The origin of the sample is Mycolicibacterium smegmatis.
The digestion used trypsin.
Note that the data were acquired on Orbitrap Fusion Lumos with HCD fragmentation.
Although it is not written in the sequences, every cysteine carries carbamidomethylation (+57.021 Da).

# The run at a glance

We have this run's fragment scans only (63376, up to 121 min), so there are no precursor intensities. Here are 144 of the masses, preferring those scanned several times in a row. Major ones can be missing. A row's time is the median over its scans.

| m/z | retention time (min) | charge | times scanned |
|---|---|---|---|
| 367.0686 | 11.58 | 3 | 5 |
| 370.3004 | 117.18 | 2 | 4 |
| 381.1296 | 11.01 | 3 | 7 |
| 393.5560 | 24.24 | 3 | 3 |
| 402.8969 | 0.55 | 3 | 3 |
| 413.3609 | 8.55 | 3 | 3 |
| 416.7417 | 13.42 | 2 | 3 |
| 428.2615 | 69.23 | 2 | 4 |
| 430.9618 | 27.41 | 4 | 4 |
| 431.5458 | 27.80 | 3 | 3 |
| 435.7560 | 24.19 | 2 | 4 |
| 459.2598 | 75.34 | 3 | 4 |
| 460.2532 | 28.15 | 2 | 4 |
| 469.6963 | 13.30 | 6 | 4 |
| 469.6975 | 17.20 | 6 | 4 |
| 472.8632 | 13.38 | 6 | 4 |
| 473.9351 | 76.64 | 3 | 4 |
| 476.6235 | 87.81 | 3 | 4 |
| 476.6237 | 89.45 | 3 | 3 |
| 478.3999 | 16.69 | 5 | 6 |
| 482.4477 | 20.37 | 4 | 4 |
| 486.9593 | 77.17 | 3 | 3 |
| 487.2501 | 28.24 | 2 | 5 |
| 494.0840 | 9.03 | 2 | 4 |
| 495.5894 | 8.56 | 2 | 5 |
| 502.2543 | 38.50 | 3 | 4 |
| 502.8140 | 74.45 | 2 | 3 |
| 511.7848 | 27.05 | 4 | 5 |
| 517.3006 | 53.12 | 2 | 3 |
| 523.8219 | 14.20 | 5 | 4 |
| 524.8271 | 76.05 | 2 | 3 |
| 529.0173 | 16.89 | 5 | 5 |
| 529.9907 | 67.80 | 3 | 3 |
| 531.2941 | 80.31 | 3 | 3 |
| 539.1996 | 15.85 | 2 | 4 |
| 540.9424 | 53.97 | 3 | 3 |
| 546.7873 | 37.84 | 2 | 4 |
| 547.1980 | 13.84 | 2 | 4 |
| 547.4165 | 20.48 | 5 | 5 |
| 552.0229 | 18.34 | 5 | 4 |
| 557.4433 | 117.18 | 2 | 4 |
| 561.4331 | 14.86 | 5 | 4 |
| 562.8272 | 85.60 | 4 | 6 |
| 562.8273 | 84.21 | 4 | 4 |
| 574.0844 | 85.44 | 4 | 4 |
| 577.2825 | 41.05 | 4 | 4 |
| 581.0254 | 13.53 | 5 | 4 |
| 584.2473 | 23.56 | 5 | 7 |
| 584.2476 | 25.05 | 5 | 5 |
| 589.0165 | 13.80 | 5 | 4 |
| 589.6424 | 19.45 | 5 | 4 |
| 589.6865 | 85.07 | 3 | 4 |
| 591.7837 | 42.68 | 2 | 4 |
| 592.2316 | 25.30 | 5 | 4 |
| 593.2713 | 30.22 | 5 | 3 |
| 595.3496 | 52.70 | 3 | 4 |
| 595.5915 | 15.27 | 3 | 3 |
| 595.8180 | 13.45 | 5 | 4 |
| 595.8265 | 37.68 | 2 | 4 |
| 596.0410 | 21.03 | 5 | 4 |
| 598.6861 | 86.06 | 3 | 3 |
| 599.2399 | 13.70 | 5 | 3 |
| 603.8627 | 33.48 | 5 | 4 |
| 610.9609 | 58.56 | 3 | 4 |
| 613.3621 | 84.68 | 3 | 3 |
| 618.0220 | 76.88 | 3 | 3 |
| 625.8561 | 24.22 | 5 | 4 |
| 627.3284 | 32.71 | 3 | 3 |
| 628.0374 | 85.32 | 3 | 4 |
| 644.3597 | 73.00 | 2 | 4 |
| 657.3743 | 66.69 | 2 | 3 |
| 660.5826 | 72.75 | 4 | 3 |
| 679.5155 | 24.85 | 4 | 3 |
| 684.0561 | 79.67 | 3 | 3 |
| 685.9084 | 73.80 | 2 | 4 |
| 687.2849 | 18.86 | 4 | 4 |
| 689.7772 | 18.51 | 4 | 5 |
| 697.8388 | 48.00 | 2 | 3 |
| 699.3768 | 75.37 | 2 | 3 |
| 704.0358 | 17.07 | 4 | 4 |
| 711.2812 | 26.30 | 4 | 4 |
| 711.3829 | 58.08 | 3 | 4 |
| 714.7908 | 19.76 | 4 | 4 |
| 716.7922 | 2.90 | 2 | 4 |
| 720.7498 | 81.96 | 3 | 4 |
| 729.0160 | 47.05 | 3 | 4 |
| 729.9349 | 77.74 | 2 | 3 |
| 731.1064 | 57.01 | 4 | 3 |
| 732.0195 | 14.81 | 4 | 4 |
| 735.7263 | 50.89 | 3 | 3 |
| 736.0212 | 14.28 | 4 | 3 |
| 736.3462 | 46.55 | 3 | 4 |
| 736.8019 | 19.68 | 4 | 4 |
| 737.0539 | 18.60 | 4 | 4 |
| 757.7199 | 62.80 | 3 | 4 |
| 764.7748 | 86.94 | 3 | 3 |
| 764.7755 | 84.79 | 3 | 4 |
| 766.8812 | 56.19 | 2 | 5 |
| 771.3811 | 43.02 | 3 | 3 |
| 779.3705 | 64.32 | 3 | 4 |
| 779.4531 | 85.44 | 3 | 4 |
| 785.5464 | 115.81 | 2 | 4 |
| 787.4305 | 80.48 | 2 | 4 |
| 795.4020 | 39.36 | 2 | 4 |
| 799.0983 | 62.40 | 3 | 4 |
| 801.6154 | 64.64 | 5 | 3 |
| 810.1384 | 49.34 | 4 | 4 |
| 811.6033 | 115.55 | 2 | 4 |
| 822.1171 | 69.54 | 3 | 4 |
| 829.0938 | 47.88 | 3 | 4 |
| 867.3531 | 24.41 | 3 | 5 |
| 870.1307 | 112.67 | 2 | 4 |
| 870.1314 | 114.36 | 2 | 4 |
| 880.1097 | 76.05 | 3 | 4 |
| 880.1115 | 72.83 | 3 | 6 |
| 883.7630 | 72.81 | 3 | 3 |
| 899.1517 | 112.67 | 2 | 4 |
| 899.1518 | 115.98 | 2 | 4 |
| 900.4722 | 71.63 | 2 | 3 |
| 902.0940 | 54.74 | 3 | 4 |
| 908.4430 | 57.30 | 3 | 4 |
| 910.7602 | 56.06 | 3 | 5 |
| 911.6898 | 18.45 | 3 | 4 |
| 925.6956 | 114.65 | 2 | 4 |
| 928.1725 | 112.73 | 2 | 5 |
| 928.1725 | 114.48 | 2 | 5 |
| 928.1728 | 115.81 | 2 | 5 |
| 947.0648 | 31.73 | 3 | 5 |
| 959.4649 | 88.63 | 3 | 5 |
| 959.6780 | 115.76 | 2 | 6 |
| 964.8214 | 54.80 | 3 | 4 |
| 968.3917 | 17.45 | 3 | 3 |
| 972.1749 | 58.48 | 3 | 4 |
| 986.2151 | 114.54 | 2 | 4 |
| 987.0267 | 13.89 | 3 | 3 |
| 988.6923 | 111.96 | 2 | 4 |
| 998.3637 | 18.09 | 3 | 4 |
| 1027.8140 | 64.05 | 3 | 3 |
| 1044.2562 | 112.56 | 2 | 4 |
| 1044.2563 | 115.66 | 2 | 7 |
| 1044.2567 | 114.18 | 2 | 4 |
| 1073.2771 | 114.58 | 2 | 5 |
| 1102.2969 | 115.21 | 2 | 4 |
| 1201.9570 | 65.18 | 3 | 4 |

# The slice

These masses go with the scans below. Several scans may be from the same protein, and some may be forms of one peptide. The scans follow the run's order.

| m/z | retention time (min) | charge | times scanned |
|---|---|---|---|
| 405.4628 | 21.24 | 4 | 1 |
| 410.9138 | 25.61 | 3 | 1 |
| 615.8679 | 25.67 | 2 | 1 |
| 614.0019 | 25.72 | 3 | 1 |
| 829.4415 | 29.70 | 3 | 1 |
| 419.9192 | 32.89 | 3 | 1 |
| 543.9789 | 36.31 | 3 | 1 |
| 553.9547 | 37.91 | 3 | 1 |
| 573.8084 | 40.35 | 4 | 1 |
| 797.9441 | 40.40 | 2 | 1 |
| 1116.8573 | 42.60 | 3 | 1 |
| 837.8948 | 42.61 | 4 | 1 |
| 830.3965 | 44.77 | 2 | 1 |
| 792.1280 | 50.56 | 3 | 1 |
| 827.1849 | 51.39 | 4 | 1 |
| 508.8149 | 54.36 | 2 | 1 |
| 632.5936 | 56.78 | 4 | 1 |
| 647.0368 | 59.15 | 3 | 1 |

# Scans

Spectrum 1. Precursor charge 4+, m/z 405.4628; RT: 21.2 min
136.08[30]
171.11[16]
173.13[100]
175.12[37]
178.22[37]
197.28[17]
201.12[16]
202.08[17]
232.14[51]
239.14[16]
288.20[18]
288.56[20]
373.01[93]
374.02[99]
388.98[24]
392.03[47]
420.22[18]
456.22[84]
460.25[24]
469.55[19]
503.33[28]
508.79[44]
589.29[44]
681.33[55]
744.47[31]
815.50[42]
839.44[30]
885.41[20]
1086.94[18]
Peak annotations:
175.12 → y1+
232.14 → y2+
420.22 → y7++
460.25 → y4+
589.29 → y5+
839.44 → y7+
Likeliest peptide: VSRPDPQHLELDGR 90%
Protein: DoxX family protein (MSMEI_5659, I7GFR8)

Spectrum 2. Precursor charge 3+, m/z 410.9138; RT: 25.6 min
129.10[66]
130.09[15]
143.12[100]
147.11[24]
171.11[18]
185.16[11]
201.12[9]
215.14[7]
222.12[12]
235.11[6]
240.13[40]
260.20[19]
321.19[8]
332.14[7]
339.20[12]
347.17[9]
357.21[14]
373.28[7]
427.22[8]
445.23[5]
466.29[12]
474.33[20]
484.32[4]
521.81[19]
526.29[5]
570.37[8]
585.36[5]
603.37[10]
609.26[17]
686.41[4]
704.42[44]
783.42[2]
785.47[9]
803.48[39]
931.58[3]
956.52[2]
Peak annotations:
129.10 → y1-H2O+
130.09 → y1-NH3+
143.12 → a2+
147.11 → y1+
171.11 → b2+
201.12 → int. VT
215.14 → int. TL
260.20 → y2+
332.14 → int. TET
339.20 → int. VEK-H2O
357.21 → int. VEK
373.28 → y3+
445.23 → int. TETL
466.29 → y8++
474.33 → y4+
521.81 → y9-H2O++
585.36 → y5-H2O+
603.37 → y5+
686.41 → y6-H2O+
704.42 → y6+
803.48 → y7+
931.58 → y8+
Likeliest peptide: AVEKVTETLLK 99%
Protein: Chaperonin GroEL 2 (groEL2, A0QQU5)

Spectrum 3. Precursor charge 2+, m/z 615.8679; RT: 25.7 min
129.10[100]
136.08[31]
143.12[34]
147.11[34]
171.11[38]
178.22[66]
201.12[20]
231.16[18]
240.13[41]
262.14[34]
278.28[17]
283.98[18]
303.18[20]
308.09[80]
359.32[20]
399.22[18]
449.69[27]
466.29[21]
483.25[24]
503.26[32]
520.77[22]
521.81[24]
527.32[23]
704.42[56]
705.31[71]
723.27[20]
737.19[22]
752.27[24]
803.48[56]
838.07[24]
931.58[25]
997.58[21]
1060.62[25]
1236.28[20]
Same neutral mass as scan 2, at another charge and at about the same time. Shared peaks include that scan's b2+, y1+, y6+, y7+, y8+ and y8++.
Peak annotations:
129.10 → y1-H2O+
143.12 → a2+
147.11 → y1+
171.11 → b2+
466.29 → y8++
521.81 → y9-H2O++
527.32 → b5+
704.42 → y6+
803.48 → y7+
931.58 → y8+
1060.62 → y9+
Likeliest peptide: AVEKVTETLLK 99%
Protein: Chaperonin GroEL 2 (groEL2, A0QQU5)

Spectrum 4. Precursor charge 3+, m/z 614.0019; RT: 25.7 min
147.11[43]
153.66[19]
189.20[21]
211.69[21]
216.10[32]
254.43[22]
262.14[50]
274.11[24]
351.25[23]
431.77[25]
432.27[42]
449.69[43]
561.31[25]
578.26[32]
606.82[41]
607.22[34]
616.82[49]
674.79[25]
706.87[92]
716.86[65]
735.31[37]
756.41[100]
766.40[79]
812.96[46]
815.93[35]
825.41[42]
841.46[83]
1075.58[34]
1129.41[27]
Peak annotations:
216.10 → b3+
561.31 → y16+++
606.82 → y11++
706.87 → y13++
756.41 → y14++
841.46 → y16++
Likeliest peptide: SAGLVTVHGDATKSDILR 90%
Protein: Transmembrane cation transporter (MSMEI_1903, I7FA13)

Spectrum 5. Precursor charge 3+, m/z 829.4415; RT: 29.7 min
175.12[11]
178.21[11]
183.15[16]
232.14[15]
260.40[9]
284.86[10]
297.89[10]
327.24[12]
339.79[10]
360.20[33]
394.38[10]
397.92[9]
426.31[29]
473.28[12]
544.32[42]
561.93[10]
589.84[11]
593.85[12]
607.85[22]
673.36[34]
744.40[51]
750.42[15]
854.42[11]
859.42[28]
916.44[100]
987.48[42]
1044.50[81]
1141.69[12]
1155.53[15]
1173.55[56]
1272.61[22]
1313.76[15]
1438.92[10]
Peak annotations:
175.12 → y1+
232.14 → y2+
327.24 → b3+
360.20 → y3+
426.31 → b4+
473.28 → y4+
544.32 → y5+
607.85 → b11++
673.36 → y6+
744.40 → y7+
750.42 → b14++
859.42 → y8+
916.44 → y9+
987.48 → y10+
1044.50 → y11+
1155.53 → y12-H2O+
1173.55 → y12+
1272.61 → y13+
1313.76 → b12+
Likeliest peptide: KVVVTKDETTIVEGAGDAEAIQGR 99%
Protein: Chaperonin GroEL 2 (groEL2, A0QQU5)

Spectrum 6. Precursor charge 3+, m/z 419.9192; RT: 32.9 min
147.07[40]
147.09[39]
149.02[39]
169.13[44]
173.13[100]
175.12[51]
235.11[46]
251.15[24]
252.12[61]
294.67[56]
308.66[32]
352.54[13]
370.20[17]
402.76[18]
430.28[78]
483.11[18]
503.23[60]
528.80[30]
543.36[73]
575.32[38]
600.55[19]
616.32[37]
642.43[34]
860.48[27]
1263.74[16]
Peak annotations:
175.12 → y1+
251.15 → b2+
252.12 → b4++
308.66 → b5++
370.20 → b3-H2O+
430.28 → y4+
503.23 → b4+
543.36 → y5+
616.32 → b5+
642.43 → y6+
Likeliest peptide: HLHDIVLGVVR 99%
Protein: Transmembrane cation transporter (MSMEI_1903, I7FA13)

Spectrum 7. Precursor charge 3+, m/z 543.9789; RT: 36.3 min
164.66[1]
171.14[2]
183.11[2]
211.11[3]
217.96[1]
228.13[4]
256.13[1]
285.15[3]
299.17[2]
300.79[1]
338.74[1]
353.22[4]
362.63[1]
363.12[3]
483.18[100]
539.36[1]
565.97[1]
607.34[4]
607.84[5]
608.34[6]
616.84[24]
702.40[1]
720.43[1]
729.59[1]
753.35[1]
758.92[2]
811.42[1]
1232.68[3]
Peak annotations:
211.11 → b2-NH3+
228.13 → b2+
256.13 → int. PGT
285.15 → int. NAV
299.17 → b3+
607.34 → y5+
607.84 → y11-H2O++
608.34 → y11-H2O++ isotope
616.84 → y11++
720.43 → y6+
758.92 → y14++
1232.68 → y11+
Likeliest peptide: LNAVPGTEKLPYSLK 90%
Protein: Aconitate hydratase A (acnA, A0QX20)

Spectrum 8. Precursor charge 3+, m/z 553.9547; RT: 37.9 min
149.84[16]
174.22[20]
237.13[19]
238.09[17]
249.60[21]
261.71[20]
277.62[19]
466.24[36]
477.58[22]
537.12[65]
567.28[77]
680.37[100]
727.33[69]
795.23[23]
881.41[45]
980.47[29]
Peak annotations:
237.13 → b2+
466.24 → y3+
567.28 → y4+
680.37 → y5+
727.33 → b6+
881.41 → b8+
980.47 → b9+
Likeliest peptide: HVVFDEPGVLTYQR 90%
Protein: DoxX family protein (MSMEI_5659, I7GFR8)

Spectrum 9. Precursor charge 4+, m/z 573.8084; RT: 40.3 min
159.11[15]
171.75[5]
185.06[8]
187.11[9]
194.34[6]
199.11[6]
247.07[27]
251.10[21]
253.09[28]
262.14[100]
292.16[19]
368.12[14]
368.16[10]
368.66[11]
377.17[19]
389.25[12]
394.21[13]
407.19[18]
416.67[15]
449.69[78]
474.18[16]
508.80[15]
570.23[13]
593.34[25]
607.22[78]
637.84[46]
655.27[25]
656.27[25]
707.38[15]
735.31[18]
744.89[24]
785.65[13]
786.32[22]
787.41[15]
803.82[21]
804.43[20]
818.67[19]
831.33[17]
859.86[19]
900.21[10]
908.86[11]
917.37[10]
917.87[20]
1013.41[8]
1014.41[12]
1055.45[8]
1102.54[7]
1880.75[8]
Peak annotations:
389.25 → y3+
394.21 → y7-NH3++
508.80 → b10++
593.34 → y5+
637.84 → b12++
707.38 → y6+
744.89 → b14++
787.41 → y7-NH3+
804.43 → y7+
Likeliest peptide: VAGRPAHITLEEVDPNGFTLR 90%
Protein: DoxX family protein (MSMEI_5659, I7GFR8)

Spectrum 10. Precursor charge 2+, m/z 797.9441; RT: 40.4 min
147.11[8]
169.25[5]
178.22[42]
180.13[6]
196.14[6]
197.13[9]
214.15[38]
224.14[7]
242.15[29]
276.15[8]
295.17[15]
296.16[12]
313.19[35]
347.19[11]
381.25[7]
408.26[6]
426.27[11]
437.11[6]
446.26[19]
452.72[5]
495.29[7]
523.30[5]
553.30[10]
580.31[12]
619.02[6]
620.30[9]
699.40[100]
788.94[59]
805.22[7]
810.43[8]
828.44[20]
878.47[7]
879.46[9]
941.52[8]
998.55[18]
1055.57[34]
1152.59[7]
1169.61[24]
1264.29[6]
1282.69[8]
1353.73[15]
Peak annotations:
147.11 → y1+
214.15 → a2+
224.14 → b2-H2O+
242.15 → b2+
276.15 → y2+
295.17 → b3-H2O+
296.16 → b3-NH3+
313.19 → b3+
347.19 → y3+
408.26 → b4-H2O+
426.27 → b4+
446.26 → y4+
553.30 → int. PGVVAE
580.31 → b6-NH3+
699.40 → y7+
788.94 → precursor-H2O++
810.43 → y8-H2O+
828.44 → y8+
878.47 → b9-H2O+
941.52 → y9+
998.55 → y10+
1055.57 → y11+
1152.59 → y12-NH3+
1169.61 → y12+
1282.69 → y13+
1353.73 → y14+
Likeliest peptide: QIALNGGLEPGVVAEK 99%
Protein: Chaperonin GroEL 2 (groEL2, A0QQU5)

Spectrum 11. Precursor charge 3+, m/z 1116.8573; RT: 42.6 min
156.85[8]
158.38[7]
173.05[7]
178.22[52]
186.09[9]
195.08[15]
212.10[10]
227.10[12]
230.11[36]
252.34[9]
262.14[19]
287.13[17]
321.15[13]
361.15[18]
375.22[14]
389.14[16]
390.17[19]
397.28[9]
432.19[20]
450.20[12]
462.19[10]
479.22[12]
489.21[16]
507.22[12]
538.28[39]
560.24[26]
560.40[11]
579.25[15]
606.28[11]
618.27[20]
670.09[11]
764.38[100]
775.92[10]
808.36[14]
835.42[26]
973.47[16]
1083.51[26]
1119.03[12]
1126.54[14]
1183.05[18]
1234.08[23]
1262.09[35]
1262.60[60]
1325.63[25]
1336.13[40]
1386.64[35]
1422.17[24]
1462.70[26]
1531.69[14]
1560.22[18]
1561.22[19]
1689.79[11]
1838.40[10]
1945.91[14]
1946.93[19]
Peak annotations:
186.09 → int. QG
212.10 → b2-H2O+
227.10 → int. PE
230.11 → b2+
262.14 → y2+
287.13 → b3+
375.22 → y3+
390.17 → int. PEY
479.22 → a5+
489.21 → b5-H2O+
507.22 → b5+
538.28 → y4+
560.24 → b6-H2O+
618.27 → int. PEYLD
764.38 → y6+
808.36 → b8-H2O+
835.42 → y7+
973.47 → y17++
1083.51 → y19++
1119.03 → y20++
1126.54 → y9+
1183.05 → y22++
1262.09 → y24++
1262.60 → y24++ isotope
1325.63 → y11+
1462.70 → y12+
1560.22 → y30++
1945.91 → y17+
1946.93 → y17+ isotope
Likeliest peptide: TQGGYATFGTGAAGYGAQQVHAQQYAPEYLDK 98%
Protein: Conserved transmembrane protein (MSMEI_5136, I7FJS4)

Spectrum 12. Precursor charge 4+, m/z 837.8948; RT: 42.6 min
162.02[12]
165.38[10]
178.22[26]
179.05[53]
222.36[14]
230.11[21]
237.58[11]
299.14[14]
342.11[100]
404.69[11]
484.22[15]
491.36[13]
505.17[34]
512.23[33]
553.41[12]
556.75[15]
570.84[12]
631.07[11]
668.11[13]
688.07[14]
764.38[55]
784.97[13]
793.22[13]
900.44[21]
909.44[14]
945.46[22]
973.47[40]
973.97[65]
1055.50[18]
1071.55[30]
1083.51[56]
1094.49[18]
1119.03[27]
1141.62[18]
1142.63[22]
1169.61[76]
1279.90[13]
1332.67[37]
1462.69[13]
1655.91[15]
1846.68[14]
Same neutral mass as scan 11, in a different charge state and at about the same time. The peaks in common include scan 11's b2+, y6+, y12+, y17++, y19++ and y20++.
Peak annotations:
230.11 → b2+
764.38 → y6+
900.44 → y15-H2O++
909.44 → y15++
973.47 → y17++
973.97 → y17++ isotope
1083.51 → y19++
1094.49 → b12-H2O+
1119.03 → y20++
1462.69 → y12+
Likeliest peptide: TQGGYATFGTGAAGYGAQQVHAQQYAPEYLDK 60%
Protein: Conserved transmembrane protein (MSMEI_5136, I7FJS4), if the peptide is right

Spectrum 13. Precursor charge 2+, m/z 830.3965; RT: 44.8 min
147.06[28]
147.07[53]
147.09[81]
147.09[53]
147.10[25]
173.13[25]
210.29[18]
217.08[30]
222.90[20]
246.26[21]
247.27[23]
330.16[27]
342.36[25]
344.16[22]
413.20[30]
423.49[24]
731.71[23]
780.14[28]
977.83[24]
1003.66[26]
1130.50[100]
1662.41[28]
Peak annotations:
217.08 → b2+
330.16 → b3+
413.20 → b4-H2O+
1130.50 → y9+
Likeliest peptide: DTLTVGDQSYEIYR 60%
Protein: Aconitate hydratase A (acnA, A0QX20), if the peptide is right

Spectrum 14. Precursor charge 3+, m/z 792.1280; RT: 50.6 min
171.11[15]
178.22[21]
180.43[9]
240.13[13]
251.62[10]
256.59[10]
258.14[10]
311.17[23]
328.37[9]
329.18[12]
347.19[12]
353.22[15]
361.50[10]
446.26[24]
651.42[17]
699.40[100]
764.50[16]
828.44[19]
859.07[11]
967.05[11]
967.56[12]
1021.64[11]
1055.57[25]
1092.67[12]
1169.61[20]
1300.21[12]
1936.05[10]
Relative to scan 10, this peptide measures about 779.49 Da heavier. Shared peaks include that scan's y3+, y4+, y7+, y8+, y11+ and y12+. Shifted by that mass: that scan's b2+ to 1021.64 (b10+ here), b3+ to 1092.67 (b11+ here).
Peak annotations:
171.11 → b2+
258.14 → y2-H2O+
329.18 → y3-H2O+
347.19 → y3+
353.22 → b4-H2O+
446.26 → y4+
651.42 → int. PLKQIA
699.40 → y7+
828.44 → y8+
967.05 → y19++
1021.64 → b10+
1055.57 → y11+
1092.67 → b11+
1169.61 → y12+
Likeliest peptide: VALSAPLKQIALNGGLEPGVVAEK 90%
Protein: Chaperonin GroEL 2 (groEL2, A0QQU5)

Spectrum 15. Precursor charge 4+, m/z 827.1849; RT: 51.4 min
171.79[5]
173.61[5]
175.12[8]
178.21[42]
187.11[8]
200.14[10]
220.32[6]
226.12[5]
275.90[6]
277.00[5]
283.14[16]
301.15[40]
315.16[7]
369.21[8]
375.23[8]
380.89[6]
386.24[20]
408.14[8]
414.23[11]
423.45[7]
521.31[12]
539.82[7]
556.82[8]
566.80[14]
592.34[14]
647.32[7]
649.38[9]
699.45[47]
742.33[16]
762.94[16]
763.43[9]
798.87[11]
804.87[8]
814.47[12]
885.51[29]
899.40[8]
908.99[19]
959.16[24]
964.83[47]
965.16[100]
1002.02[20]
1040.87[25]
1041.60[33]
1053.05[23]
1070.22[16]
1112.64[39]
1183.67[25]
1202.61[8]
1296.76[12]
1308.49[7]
Peak annotations:
175.12 → y1+
187.11 → b2+
226.12 → int. PAG
283.14 → b3-H2O+
301.15 → b3+
315.16 → int. SNL
375.23 → y3+
386.24 → a4+
408.14 → int. YED
414.23 → b4+
521.31 → y10++
556.82 → y11++
592.34 → y12++
699.45 → y6+
762.94 → y15++
814.47 → y7+
885.51 → y8+
908.99 → y17++
964.83 → y29+++
965.16 → y29+++ isotope
1002.02 → y19++
1041.60 → y10+
1112.64 → y11+
1183.67 → y12+
1202.61 → b13+
1296.76 → y13+
Likeliest peptide: VSNLPAGHGLNAATGEYEDLLAAGVADPVKVTR 99%
Protein: Chaperonin GroEL 2 (groEL2, A0QQU5)

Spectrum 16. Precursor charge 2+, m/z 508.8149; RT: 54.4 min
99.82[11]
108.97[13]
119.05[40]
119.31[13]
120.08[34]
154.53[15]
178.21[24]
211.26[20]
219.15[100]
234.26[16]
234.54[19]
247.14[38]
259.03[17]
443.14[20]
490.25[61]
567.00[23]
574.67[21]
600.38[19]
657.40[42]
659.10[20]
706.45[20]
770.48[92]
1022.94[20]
Peak annotations:
120.08 → imm(F)
219.15 → a2+
247.14 → b2+
600.38 → y6+
657.40 → y7+
770.48 → y8+
Likeliest peptide: FVLGALAGLR 90%
Protein: ABC-type cobalt transport system (MSMEG_6724, A0R6Z4)

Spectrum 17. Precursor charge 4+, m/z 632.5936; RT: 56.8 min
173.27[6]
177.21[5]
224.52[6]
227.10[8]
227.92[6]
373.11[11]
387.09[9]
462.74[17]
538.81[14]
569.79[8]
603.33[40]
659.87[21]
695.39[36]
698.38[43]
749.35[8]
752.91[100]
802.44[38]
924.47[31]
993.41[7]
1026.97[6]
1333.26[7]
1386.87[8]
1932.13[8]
Peak annotations:
227.10 → int. PE
462.74 → b8++
538.81 → y9++
569.79 → b10++
603.33 → y10++
659.87 → y11++
695.39 → y12++
698.38 → b6+
752.91 → y13++
802.44 → y14++
924.47 → b8+
Likeliest peptide: LVRVDDPEVDALEAGDRLLYIR 90%
Protein: Transmembrane cation transporter (MSMEI_1903, I7FA13)

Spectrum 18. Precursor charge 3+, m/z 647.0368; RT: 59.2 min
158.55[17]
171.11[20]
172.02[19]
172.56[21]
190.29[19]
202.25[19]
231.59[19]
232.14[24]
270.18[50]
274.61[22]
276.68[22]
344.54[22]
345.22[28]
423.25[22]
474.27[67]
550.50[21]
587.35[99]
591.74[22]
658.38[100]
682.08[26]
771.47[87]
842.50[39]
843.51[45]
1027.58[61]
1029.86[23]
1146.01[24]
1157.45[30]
Peak annotations:
171.11 → b2+
232.14 → y2+
270.18 → b3+
345.22 → y3+
474.27 → y4+
587.35 → y5+
658.38 → y6+
771.47 → y7+
842.50 → y8+
1027.58 → y10+
Likeliest peptide: VAVVTGAGSGIGQALAIELGR 99%
Protein: Putative oxidoreductase SadH (MSMEI_4926, I7FJ79)

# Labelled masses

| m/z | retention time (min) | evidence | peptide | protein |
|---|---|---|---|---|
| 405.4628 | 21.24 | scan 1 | VSRPDPQHLELDGR | DoxX family protein (I7GFR8) |
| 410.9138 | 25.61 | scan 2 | AVEKVTETLLK | groEL2 |
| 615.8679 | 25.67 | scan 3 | AVEKVTETLLK | groEL2 |
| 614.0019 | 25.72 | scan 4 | SAGLVTVHGDATKSDILR | Transmembrane cation transporter (I7FA13) |
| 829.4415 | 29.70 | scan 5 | KVVVTKDETTIVEGAGDAEAIQGR | groEL2 |
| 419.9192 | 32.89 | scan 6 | HLHDIVLGVVR | Transmembrane cation transporter (I7FA13) |
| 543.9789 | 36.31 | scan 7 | LNAVPGTEKLPYSLK | acnA |
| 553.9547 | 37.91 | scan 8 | HVVFDEPGVLTYQR | DoxX family protein (I7GFR8) |
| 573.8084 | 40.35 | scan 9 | VAGRPAHITLEEVDPNGFTLR | DoxX family protein (I7GFR8) |
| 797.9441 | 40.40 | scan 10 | QIALNGGLEPGVVAEK | groEL2 |
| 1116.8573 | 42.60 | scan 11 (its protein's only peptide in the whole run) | TQGGYATFGTGAAGYGAQQVHAQQYAPEYLDK | Conserved transmembrane protein (I7FJS4) (rests on one peptide) |
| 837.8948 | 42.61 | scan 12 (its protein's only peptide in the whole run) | TQGGYATFGTGAAGYGAQQVHAQQYAPEYLDK (uncertain) | Conserved transmembrane protein (I7FJS4), if the peptide is right (rests on one peptide) |
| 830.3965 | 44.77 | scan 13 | DTLTVGDQSYEIYR (uncertain) | acnA, if the peptide is right |
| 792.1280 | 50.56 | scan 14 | VALSAPLKQIALNGGLEPGVVAEK | groEL2 |
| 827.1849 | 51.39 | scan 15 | VSNLPAGHGLNAATGEYEDLLAAGVADPVKVTR | groEL2 |
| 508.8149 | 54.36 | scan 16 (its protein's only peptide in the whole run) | FVLGALAGLR | ABC-type cobalt transport system (A0R6Z4) (rests on one peptide) |
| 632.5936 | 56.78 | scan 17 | LVRVDDPEVDALEAGDRLLYIR | Transmembrane cation transporter (I7FA13) |
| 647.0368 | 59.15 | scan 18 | VAVVTGAGSGIGQALAIELGR | Putative oxidoreductase SadH (I7FJ79) |

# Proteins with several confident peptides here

- Scans 1, 8 and 9: 3 peptides of DoxX family protein (MSMEI_5659, I7GFR8). These scans cover residues 419-432 and 464-498 of its 512 residues.
- Scans 2, 3, 5, 10, 14 and 15: 5 peptides of Chaperonin GroEL 2 (groEL2, A0QQU5). These scans cover residues 122-132, 320-343 and 442-498 of its 541 residues.
- Scans 4, 6 and 17: 3 peptides of Transmembrane cation transporter (MSMEI_1903, I7FA13). These scans cover residues 197-214, 323-333 and 337-358 of its 364 residues.